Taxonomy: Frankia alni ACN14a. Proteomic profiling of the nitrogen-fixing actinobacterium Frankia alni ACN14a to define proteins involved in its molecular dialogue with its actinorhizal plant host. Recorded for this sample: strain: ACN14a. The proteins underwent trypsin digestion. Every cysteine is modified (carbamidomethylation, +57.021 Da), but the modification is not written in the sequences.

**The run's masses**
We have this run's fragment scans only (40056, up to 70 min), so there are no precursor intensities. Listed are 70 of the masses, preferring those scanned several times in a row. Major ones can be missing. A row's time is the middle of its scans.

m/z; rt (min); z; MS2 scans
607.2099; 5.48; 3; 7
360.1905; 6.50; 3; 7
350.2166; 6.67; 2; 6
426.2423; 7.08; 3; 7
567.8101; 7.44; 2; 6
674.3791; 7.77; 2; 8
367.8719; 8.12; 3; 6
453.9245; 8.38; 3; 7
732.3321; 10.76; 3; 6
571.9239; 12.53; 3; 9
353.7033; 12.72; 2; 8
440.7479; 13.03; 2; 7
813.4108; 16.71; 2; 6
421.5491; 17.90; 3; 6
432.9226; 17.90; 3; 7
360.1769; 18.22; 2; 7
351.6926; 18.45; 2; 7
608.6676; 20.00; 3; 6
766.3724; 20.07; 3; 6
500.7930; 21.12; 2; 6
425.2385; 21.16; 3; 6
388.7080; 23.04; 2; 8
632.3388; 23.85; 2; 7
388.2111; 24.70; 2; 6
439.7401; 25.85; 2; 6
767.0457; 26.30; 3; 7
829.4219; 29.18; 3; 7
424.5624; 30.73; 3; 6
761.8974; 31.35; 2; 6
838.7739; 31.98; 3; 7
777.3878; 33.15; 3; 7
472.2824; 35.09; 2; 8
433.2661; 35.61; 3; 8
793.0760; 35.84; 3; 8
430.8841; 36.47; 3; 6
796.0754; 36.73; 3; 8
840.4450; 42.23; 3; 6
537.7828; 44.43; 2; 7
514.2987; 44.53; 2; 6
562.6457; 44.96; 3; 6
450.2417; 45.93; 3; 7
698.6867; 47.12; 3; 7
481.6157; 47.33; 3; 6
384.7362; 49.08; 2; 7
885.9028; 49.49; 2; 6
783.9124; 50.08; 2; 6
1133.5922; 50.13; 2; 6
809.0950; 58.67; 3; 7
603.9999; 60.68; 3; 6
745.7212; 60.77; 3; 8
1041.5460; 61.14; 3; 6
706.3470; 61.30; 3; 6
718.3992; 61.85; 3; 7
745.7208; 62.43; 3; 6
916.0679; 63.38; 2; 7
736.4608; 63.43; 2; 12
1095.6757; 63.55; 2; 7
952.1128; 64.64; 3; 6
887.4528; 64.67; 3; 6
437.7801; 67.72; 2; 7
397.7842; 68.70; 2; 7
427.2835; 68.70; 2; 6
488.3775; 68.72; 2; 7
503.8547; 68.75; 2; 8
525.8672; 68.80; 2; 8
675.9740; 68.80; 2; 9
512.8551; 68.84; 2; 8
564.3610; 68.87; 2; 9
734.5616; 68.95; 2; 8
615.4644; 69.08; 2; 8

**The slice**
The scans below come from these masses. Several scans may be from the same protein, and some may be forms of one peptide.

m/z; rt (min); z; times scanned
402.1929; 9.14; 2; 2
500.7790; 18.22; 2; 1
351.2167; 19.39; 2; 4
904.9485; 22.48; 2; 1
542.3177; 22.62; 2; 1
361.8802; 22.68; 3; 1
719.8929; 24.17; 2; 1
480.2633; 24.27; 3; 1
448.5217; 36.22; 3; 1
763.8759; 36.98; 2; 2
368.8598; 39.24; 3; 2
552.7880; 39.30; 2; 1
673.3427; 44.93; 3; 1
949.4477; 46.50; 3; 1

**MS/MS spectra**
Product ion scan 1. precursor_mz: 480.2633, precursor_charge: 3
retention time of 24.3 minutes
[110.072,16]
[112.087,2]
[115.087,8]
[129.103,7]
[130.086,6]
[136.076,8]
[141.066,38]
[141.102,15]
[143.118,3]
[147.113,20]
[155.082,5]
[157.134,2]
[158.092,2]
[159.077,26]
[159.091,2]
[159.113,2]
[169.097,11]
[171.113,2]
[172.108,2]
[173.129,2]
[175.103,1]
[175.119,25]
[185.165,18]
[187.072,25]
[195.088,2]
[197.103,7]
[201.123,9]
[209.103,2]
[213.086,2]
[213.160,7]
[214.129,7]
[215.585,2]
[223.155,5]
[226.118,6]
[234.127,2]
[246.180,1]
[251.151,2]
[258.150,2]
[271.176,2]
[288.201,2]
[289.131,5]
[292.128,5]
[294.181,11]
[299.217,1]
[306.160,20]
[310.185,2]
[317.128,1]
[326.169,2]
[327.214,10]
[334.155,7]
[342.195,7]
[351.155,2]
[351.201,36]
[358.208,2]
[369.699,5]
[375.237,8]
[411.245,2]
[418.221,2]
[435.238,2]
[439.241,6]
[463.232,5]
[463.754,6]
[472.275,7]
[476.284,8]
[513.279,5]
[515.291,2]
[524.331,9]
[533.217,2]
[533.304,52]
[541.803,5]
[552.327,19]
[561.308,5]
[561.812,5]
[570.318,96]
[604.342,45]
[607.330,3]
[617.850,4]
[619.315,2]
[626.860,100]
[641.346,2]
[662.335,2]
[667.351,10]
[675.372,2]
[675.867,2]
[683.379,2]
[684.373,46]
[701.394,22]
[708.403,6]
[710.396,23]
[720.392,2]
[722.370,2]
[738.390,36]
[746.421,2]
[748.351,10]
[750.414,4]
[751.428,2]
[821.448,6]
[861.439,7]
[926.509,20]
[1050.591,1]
Peptide: ADIGRPGAPAGTSLR
Assignment confidence: 0.99
Other contenders: none
Source protein: Glycosyl transferase (FRAAL1236, Q0RRC3)
Peaks accounted for:
mz,ion
112.087,Imm-R-NH3
141.102,int AP-CO
143.118,int IG-CO
155.082,int PG
158.092,y1-NH3
159.077,a2
169.097,int AP
171.113,int IG
173.129,int SL-CO
175.119,y1
187.072,b2
201.123,int SL
214.129,int GR
226.118,int PGA
258.150,y5-H2O++
271.176,y2-NH3
288.201,y2
327.214,int IGR
342.195,y7-H2O++
351.201,y7++
358.208,y3-NH3
369.699,b8++
375.237,y3
418.221,b9++
463.754,y10++
476.284,y4
513.279,b5
515.291,y5-H2O
533.304,y5
541.803,y11++
561.308,y12-H2O++
561.812,y12-H2O++ isotope
570.318,y12++
604.342,y6
617.850,y13-H2O++
626.860,y13++
667.351,b7
675.372,y14-H2O++
683.379,y7-H2O
684.373,y14++
701.394,y7
710.396,a8
738.390,b8
926.509,y10

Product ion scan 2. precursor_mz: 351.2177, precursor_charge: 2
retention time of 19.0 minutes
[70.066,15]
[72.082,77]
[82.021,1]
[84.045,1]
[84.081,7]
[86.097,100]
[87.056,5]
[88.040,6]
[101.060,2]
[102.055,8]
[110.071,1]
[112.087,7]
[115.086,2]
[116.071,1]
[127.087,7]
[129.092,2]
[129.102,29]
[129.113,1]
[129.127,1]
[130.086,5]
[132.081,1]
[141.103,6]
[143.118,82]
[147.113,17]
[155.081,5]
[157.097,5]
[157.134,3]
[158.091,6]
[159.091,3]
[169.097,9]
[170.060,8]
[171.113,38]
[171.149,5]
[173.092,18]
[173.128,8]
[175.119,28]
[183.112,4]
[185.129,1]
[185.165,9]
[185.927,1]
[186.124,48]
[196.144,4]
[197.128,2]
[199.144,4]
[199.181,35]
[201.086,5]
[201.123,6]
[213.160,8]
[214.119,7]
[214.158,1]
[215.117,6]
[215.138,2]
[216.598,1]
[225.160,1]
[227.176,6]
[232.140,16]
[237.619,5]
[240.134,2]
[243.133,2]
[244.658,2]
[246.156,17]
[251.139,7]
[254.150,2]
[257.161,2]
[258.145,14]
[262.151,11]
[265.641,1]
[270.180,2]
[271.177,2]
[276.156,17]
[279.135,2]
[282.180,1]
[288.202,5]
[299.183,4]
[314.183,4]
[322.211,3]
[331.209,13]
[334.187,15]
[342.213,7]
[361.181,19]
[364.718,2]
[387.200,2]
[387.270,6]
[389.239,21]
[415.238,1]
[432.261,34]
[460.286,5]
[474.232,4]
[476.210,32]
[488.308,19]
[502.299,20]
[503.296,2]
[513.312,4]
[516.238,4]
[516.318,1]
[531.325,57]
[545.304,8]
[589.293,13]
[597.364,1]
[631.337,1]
Peptide: AVVTVGR
Assignment confidence: 0.80
Other contenders: something else (confidence 0.20)
Source protein: Glycosyl transferase (FRAAL1236, Q0RRC3), if the peptide is right
Peaks accounted for:
mz,ion
72.082,Imm-V
112.087,Imm-R-NH3
129.113,Imm-R
143.118,a2
158.091,y1-NH3
171.113,b2
175.119,y1
215.117,y2-NH3
232.140,y2
240.134,int TVG-H2O
257.161,y5-H2O++
258.145,int TVG
270.180,b3
314.183,y3-NH3
331.209,y3
342.213,parent-H2O++
432.261,y4
513.312,y5-H2O
531.325,y5

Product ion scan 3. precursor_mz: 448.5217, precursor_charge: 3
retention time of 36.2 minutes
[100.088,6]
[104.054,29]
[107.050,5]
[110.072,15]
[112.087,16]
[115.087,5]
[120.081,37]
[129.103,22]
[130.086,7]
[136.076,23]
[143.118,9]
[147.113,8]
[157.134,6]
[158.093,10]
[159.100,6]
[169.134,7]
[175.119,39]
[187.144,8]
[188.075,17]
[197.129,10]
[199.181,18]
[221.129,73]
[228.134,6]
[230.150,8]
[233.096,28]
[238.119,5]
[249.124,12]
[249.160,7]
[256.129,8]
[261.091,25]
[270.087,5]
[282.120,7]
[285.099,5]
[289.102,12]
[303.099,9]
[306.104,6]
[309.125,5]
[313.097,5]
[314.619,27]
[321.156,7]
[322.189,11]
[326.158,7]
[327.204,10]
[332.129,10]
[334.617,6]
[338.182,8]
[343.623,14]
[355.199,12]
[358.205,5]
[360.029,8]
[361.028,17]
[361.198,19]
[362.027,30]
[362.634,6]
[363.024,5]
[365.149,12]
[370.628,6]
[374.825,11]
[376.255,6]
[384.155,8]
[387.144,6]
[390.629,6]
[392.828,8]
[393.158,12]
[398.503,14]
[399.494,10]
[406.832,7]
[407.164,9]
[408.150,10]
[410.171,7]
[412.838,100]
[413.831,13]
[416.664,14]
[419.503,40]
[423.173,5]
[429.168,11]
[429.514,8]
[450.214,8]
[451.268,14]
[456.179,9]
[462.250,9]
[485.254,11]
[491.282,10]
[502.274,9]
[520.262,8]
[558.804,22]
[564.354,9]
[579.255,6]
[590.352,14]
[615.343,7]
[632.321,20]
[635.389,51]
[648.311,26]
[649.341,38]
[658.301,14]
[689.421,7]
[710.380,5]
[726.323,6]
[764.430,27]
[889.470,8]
Peptide: no reliable match

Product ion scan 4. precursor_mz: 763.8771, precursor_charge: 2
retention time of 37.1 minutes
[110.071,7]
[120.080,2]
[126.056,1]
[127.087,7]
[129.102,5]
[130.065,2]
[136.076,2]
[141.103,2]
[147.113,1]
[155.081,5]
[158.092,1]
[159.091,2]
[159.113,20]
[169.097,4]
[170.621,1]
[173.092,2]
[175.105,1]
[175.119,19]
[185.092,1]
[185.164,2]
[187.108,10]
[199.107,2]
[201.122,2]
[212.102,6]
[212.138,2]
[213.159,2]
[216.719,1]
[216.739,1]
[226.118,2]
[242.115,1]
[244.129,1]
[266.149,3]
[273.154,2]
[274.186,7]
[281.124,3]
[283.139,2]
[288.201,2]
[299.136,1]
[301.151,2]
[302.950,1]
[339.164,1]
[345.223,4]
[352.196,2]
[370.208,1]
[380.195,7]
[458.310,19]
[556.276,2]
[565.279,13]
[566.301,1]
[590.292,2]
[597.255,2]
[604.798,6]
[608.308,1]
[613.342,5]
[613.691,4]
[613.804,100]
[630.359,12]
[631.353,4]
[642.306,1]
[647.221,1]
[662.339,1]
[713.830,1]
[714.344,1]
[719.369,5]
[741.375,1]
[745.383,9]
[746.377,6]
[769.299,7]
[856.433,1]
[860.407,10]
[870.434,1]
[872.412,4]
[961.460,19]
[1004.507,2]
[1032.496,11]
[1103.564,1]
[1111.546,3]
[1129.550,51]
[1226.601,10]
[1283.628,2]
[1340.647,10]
Peptide: SVGGPPATDDGDLGIR
Assignment confidence: 0.99
Other contenders: none
Source protein: NADH:riboflavin 5'-phosphate oxidoreductase (NADH:FMN oxidoreductase) (FRAAL3291, Q0RKM2)
Peaks accounted for:
mz,ion
127.087,int GP-CO
155.081,int GP
158.092,y1-NH3
159.113,a2
169.097,b2-H2O
173.092,int AT
175.119,y1
187.108,b2
212.102,int GGP
226.118,b3-H2O
244.129,b3
266.149,int PPA
273.154,a4
283.139,b4-H2O
288.201,y2
301.151,b4
345.223,y3
380.195,b5-H2O
458.310,y4
556.276,y11-H2O++
565.279,y11++
597.255,int PPATDD
604.798,y12-H2O++
613.804,y12++
630.359,y6
745.383,y7
860.407,y8
961.460,y9
1032.496,y10
1111.546,y11-H2O
1129.550,y11
1226.601,y12
1283.628,y13
1340.647,y14

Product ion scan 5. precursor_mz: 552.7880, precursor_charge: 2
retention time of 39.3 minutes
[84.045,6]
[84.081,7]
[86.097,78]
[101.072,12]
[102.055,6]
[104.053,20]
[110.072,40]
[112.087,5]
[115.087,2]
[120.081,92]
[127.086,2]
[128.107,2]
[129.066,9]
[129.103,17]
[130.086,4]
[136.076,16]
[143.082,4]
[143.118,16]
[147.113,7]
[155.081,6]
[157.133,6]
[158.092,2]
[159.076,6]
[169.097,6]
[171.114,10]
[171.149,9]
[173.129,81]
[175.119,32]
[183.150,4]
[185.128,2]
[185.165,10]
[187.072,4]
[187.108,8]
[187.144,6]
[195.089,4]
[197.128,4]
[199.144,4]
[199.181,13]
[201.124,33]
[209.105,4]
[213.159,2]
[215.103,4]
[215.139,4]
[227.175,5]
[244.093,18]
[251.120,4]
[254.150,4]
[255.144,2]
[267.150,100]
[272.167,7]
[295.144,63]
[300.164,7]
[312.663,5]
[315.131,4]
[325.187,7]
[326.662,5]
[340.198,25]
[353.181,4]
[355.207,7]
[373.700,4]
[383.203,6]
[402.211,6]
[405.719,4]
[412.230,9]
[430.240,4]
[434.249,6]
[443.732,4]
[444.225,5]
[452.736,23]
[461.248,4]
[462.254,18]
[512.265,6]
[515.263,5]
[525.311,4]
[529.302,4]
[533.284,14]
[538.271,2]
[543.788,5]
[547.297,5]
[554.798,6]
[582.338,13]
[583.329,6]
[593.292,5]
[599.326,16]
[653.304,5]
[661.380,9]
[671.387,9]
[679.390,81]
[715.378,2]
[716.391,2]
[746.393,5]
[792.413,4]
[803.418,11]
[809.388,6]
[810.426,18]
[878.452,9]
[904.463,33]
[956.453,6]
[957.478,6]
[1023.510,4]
Peptide: FFMPGLGHAK
Assignment confidence: 0.99
Other contenders: none
Source protein: Glycosyl transferase (FRAAL1236, Q0RRC3)
Peaks accounted for:
mz,ion
84.081,Imm-K-NH3
86.097,Imm-L/I
104.053,Imm-M
110.072,Imm-H
120.081,Imm-F
127.086,int PG-CO
129.103,y1-H2O
130.086,y1-NH3
143.118,int GL-CO
147.113,y1
155.081,int PG
171.114,int GL
195.089,int GH
201.124,y2-NH3
209.105,int HA
267.150,a2
295.144,b2
325.187,int PGLG
340.198,y7++
355.207,y3
405.719,y8++
412.230,y4
525.311,y5
533.284,int PGLGHA
543.788,parent-H2O++
582.338,y6
679.390,y7
810.426,y8

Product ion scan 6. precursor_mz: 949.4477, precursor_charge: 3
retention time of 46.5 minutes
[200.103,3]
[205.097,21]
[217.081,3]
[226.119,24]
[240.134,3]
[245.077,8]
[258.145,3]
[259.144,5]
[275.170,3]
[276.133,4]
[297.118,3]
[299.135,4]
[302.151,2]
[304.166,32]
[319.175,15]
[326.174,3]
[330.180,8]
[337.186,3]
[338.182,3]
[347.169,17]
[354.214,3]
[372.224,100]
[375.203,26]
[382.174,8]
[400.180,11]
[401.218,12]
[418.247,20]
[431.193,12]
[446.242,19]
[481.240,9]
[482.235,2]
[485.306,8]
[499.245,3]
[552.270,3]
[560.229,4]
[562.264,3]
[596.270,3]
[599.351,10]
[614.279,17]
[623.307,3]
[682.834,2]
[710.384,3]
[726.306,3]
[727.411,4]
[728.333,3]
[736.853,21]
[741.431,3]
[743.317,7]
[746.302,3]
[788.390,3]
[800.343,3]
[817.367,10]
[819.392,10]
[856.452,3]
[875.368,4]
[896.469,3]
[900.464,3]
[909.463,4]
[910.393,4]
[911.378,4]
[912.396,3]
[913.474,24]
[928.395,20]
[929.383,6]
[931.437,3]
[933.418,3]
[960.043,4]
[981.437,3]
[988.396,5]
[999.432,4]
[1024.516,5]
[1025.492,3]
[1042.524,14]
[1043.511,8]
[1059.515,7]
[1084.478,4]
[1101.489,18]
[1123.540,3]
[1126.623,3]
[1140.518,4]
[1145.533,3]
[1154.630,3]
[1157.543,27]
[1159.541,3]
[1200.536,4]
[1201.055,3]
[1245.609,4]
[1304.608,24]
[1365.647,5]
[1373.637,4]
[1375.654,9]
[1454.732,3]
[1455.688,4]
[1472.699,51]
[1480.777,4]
Peptide: unknown

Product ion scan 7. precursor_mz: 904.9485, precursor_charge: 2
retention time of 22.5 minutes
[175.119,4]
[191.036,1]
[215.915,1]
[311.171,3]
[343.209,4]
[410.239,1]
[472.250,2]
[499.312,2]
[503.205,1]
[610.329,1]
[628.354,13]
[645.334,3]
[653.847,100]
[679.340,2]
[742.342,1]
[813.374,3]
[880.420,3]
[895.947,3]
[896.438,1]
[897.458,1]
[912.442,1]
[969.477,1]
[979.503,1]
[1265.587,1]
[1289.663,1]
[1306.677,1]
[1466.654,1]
Peptide: ASGATDPAAAVGPDERPAR
Assignment confidence: 0.99
Other contenders: none
Source protein: Glycosyl transferase (FRAAL1236, Q0RRC3)
Peaks accounted for:
mz,ion
175.119,y1
311.171,int PAAA
343.209,y3
410.239,int PAAAV
499.312,y4
503.205,b6
628.354,y5
645.334,y13-NH3++
653.847,y13++
742.342,b9
813.374,b10
880.420,y8-NH3
895.947,parent-H2O++
896.438,parent-NH3++
897.458,y8
912.442,b11
969.477,b12
979.503,y9-NH3
1289.663,y13-NH3
1306.677,y13

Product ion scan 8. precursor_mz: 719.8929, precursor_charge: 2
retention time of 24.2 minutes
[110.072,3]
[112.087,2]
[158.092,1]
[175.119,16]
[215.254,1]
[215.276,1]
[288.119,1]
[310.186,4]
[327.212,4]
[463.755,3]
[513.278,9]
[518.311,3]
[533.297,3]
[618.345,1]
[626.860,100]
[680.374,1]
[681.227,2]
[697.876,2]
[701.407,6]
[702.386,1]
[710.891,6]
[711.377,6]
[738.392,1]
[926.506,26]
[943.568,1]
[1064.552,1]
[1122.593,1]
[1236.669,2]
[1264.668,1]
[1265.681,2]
The same neutral mass as scan 1, in a different charge state and at about the same time. Recurring here: scan 1's b5, b8, y1, y10, y10++ and y13++.
Peptide: ADIGRPGAPAGTSLR
Assignment confidence: 0.90
Other contenders: none
Source protein: Glycosyl transferase (FRAAL1236, Q0RRC3)
Peaks accounted for:
mz,ion
112.087,Imm-R-NH3
158.092,y1-NH3
175.119,y1
327.212,int IGR
463.755,y10++
513.278,b5
618.345,y13-NH3++
626.860,y13++
710.891,parent-H2O++
711.377,parent-NH3++
738.392,b8
926.506,y10
1064.552,b12
1122.593,y12-NH3
1236.669,a14
1264.668,b14

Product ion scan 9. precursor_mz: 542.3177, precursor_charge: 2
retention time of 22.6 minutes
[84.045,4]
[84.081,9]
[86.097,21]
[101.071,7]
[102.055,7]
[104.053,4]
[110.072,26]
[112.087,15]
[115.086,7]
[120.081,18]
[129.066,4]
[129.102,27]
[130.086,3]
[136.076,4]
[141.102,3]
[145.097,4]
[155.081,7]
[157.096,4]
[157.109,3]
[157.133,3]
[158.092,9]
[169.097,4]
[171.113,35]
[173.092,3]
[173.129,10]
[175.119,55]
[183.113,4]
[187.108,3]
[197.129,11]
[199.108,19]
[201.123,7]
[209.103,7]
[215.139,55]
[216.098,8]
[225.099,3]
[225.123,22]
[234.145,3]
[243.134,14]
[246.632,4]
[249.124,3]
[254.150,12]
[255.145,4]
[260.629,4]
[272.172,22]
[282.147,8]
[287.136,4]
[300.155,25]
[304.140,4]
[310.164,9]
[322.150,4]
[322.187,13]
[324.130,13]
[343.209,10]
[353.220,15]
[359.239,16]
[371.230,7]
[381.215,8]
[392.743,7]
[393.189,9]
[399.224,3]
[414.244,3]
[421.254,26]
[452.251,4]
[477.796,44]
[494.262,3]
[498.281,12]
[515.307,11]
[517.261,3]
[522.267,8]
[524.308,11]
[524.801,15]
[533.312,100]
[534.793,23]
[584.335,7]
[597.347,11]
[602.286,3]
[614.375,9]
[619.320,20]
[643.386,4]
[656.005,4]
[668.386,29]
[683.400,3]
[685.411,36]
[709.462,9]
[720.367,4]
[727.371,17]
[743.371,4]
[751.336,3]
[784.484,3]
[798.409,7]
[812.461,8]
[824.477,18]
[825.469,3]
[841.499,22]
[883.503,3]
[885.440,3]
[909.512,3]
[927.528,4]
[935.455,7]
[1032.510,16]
Peptide: ELGVAVSRPR
Assignment confidence: 0.99
Other contenders: none
Source protein: Glycosyl transferase (FRAAL1236, Q0RRC3)
Peaks accounted for:
mz,ion
84.045,Imm-E-H2O
86.097,Imm-L/I
102.055,a1
112.087,Imm-R-NH3
129.102,int GV-CO
157.096,int GV
157.109,y1-H2O
158.092,y1-NH3
169.097,int VS-H2O
171.113,int LG
175.119,y1
187.108,int VS
215.139,a2
225.123,b2-H2O
243.134,b2
255.145,y2-NH3
272.172,y2
282.147,b3-H2O
300.155,b3
343.209,y6++
371.230,a4
381.215,b4-H2O
392.743,y7++
399.224,b4
414.244,int AVSR
421.254,y8++
452.251,b5-H2O
477.796,y9++
498.281,y4-NH3
515.307,y4
533.312,parent-H2O++
597.347,y5-NH3
614.375,y5
668.386,y6-NH3
685.411,y6
784.484,y7
812.461,b8
824.477,y8-NH3
841.499,y8
909.512,b9

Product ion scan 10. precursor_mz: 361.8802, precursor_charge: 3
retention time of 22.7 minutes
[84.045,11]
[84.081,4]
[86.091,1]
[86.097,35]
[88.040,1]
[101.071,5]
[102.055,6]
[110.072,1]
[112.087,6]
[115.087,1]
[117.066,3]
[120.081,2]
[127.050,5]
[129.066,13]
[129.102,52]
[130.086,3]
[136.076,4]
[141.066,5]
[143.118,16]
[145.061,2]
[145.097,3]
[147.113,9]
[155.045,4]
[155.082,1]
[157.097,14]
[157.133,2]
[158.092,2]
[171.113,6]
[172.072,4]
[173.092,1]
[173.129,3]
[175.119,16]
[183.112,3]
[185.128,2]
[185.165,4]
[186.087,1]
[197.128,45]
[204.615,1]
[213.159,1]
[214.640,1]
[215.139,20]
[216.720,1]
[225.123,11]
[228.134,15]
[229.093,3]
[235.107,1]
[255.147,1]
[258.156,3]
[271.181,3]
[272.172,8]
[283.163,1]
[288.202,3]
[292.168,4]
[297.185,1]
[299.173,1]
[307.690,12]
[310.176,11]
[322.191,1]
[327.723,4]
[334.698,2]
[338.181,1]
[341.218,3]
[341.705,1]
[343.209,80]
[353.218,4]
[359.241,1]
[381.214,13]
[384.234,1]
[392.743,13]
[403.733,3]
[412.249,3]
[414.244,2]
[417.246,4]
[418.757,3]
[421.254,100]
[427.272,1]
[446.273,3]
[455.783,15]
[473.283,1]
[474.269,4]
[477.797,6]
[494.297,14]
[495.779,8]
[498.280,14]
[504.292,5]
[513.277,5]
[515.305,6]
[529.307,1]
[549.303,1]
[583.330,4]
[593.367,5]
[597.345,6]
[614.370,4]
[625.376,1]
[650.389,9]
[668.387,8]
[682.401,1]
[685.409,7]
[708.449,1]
The same neutral mass as scan 9, in a different charge state and at about the same time. Shared peaks include scan 9's y2, y4, y5, y6, y6++, y7++, y8++ and y9++.
Peptide: ELGVAVSRPR
Assignment confidence: 0.99
Other contenders: none
Source protein: Glycosyl transferase (FRAAL1236, Q0RRC3)
Peaks accounted for:
mz,ion
84.045,Imm-E-H2O
86.097,Imm-L/I
102.055,a1
112.087,Imm-R-NH3
129.102,int GV-CO
143.118,int LG-CO
157.097,int GV
158.092,y1-NH3
171.113,int LG
175.119,y1
214.640,y3++
215.139,a2
225.123,b2-H2O
228.134,int GVA
255.147,y2-NH3
258.156,y4++
272.172,y2
299.173,y5-NH3++
307.690,y5++
334.698,y6-NH3++
341.218,int LGVA
343.209,y6++
381.214,b4-H2O
384.234,y7-NH3++
392.743,y7++
412.249,y8-H2O++
414.244,int AVSR
421.254,y8++
477.797,y9++
498.280,y4-NH3
515.305,y4
597.345,y5-NH3
614.370,y5
668.387,y6-NH3
685.409,y6

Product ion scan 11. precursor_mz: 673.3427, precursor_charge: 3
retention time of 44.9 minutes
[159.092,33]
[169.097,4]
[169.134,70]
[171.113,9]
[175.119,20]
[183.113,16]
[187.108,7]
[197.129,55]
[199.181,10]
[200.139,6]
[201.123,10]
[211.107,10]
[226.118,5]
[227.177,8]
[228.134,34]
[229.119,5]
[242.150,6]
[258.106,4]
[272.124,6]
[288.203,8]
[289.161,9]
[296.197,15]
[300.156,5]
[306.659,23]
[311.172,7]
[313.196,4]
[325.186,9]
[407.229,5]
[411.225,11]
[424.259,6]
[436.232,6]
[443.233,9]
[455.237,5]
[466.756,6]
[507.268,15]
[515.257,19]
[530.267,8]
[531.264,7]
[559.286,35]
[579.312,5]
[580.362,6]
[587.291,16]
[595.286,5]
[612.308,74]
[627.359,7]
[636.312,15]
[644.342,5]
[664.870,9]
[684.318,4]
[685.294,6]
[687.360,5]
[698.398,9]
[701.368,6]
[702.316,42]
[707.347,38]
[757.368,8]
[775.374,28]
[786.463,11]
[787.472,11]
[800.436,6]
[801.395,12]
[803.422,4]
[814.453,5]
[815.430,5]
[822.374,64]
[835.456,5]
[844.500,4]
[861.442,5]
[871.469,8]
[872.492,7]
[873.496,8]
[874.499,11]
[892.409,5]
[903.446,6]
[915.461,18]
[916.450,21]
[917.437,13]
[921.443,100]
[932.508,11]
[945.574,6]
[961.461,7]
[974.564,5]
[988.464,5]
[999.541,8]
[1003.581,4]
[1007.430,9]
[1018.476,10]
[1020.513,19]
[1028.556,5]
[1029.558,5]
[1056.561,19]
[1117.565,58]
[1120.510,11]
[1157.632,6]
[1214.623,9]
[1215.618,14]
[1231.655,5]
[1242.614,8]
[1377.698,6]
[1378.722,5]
Peptide: GVRPAVSFGQGWYPPEGGR at M+1
Assignment confidence: 0.99
Other contenders: none
Source protein: Glycosyl transferase (FRAAL1236, Q0RRC3)
Peaks accounted for:
mz,ion
159.092,Imm-W
175.119,y1
289.161,y3
306.659,y6++
313.196,b3
515.257,y5
559.286,int PAVSFG
580.362,b6
595.286,y6-NH3
612.308,y6
757.368,y7-H2O
775.374,y7
786.463,a8
787.472,a8 isotope
814.453,b8
871.469,b9
961.461,y8
999.541,b10
1018.476,y9
1056.561,b11
1242.614,b12

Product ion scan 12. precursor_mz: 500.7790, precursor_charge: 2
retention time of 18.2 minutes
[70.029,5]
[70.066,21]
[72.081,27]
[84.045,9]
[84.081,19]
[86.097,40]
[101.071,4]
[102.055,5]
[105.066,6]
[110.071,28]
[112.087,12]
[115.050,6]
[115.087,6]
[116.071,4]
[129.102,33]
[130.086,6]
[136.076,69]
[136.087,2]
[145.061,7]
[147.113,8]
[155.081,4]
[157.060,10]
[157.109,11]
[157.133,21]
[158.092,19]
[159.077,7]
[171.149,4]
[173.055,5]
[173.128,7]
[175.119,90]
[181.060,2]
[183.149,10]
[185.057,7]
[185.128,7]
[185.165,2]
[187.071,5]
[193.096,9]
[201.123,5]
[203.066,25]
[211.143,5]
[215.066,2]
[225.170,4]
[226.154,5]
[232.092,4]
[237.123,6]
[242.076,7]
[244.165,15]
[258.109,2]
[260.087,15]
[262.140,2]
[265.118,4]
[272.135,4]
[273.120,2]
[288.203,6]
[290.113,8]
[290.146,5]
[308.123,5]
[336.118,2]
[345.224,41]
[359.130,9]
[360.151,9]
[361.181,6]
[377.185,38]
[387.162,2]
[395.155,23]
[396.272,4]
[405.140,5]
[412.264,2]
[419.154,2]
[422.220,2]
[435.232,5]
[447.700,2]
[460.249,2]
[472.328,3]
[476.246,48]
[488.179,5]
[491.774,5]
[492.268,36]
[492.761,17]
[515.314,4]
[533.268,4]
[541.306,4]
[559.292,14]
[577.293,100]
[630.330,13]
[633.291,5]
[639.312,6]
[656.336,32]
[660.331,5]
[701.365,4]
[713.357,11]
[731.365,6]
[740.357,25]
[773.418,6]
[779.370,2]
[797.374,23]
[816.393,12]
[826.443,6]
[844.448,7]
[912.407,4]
Peptide: RLAAEDGLR
Assignment confidence: 0.99
Other contenders: none
Source protein: Glycosyl transferase (FRAAL1236, Q0RRC3)
Peaks accounted for:
mz,ion
84.045,Imm-E-H2O
86.097,Imm-L/I
102.055,Imm-E
112.087,Imm-R-NH3
157.109,y1-H2O
158.092,y1-NH3
175.119,y1
288.203,y2
345.224,y3
412.264,b4
460.249,y4
491.774,parent-H2O++
492.268,parent-NH3++
541.306,b5
639.312,b6-NH3
656.336,b6
660.331,y6
713.357,b7
731.365,y7
826.443,b8
844.448,y8

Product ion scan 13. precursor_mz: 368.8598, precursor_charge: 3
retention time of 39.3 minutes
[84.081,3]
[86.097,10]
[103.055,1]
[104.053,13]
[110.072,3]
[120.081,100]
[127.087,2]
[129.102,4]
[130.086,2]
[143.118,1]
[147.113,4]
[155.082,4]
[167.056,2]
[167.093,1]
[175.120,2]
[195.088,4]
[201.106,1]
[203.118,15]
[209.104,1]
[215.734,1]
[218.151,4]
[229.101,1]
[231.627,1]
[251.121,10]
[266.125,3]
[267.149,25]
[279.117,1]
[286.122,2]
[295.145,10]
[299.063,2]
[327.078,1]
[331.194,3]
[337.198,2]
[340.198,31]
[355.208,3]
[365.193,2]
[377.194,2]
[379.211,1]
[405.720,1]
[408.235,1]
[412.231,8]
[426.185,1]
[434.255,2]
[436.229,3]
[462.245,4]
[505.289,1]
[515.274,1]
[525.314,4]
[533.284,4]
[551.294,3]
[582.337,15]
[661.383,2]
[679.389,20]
Same neutral mass as scan 5, at another charge and at about the same time. Shared peaks include scan 5's y1, y3, y4, y5, y6, y7, y7++ and y8++.
Peptide: FFMPGLGHAK
Assignment confidence: 0.99
Other contenders: none
Source protein: Glycosyl transferase (FRAAL1236, Q0RRC3)
Peaks accounted for:
mz,ion
84.081,Imm-K-NH3
86.097,Imm-L/I
104.053,Imm-M
110.072,Imm-H
120.081,Imm-F
127.087,int PG-CO
129.102,y1-H2O
130.086,y1-NH3
147.113,y1
155.082,int PG
167.093,int GH-CO
195.088,int GH
201.106,int MP-CO
209.104,int HA
218.151,y2
229.101,int MP
251.121,int FM-CO
266.125,int GHA
267.149,a2
279.117,int FM
286.122,int MPG
295.145,b2
337.198,y3-H2O
340.198,y7++
355.208,y3
365.193,int GLGH
379.211,int LGHA
405.720,y8++
412.231,y4
426.185,b3
462.245,int PGLGH
525.314,y5
533.284,int PGLGHA
582.337,y6
679.389,y7

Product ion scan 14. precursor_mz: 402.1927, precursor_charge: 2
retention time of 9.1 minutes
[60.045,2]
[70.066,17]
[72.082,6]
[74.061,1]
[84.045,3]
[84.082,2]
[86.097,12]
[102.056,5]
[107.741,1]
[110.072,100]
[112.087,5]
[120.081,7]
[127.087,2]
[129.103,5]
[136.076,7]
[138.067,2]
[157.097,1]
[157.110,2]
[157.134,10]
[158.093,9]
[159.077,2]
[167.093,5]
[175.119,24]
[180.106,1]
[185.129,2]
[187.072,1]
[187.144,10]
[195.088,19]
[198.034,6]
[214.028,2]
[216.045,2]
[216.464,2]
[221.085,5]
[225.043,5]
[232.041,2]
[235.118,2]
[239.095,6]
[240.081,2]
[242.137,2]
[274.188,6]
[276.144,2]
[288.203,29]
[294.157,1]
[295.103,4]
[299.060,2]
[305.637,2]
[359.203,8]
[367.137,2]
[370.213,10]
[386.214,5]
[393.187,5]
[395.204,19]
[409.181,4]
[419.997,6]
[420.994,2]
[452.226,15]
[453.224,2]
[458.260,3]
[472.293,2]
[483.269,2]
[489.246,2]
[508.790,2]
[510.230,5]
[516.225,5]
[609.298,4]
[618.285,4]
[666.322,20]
Peptide: HGVDGYR
Assignment confidence: 0.99
Other contenders: none
Source protein: Glycosyl transferase (FRAAL1236, Q0RRC3)
Peaks accounted for:
mz,ion
72.082,Imm-V
110.072,Imm-H
112.087,Imm-R-NH3
129.103,int GV-CO
136.076,Imm-Y
157.097,int GV
157.110,y1-H2O
158.093,y1-NH3
167.093,a2
175.119,y1
195.088,b2
276.144,b3-H2O
294.157,b3
393.187,parent-H2O++
395.204,y3
409.181,b4
510.230,y4
609.298,y5
666.322,y6

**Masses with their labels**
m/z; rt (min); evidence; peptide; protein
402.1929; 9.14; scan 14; HGVDGYR; Glycosyl transferase (Q0RRC3)
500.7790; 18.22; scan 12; RLAAEDGLR; Glycosyl transferase (Q0RRC3)
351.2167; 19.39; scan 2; AVVTVGR (uncertain); Glycosyl transferase (Q0RRC3), if the peptide is right
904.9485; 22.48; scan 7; ASGATDPAAAVGPDERPAR; Glycosyl transferase (Q0RRC3)
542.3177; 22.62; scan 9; ELGVAVSRPR; Glycosyl transferase (Q0RRC3)
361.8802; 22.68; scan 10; ELGVAVSRPR; Glycosyl transferase (Q0RRC3)
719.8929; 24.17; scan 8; ADIGRPGAPAGTSLR; Glycosyl transferase (Q0RRC3)
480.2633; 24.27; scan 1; ADIGRPGAPAGTSLR; Glycosyl transferase (Q0RRC3)
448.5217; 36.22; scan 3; unassigned; -
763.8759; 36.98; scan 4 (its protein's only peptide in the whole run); SVGGPPATDDGDLGIR; NADH:riboflavin 5'-phosphate oxidoreductase (NADH:FMN oxidoreductase) (Q0RKM2) (rests on one peptide)
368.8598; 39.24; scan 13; FFMPGLGHAK; Glycosyl transferase (Q0RRC3)
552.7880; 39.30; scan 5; FFMPGLGHAK; Glycosyl transferase (Q0RRC3)
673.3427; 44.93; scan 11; GVRPAVSFGQGWYPPEGGR at M+1; Glycosyl transferase (Q0RRC3)
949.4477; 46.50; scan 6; unassigned; -

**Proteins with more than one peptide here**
- Scans 1, 5, 7, 8, 9, 10, 11, 12, 13 and 14: 7 peptides of Glycosyl transferase (FRAAL1236, Q0RRC3). These scans cover residues 5-23, 152-170, 195-209, 259-268, 350-359, 477-483 and 496-504 of its 539 residues. Scan 2 may belong here too.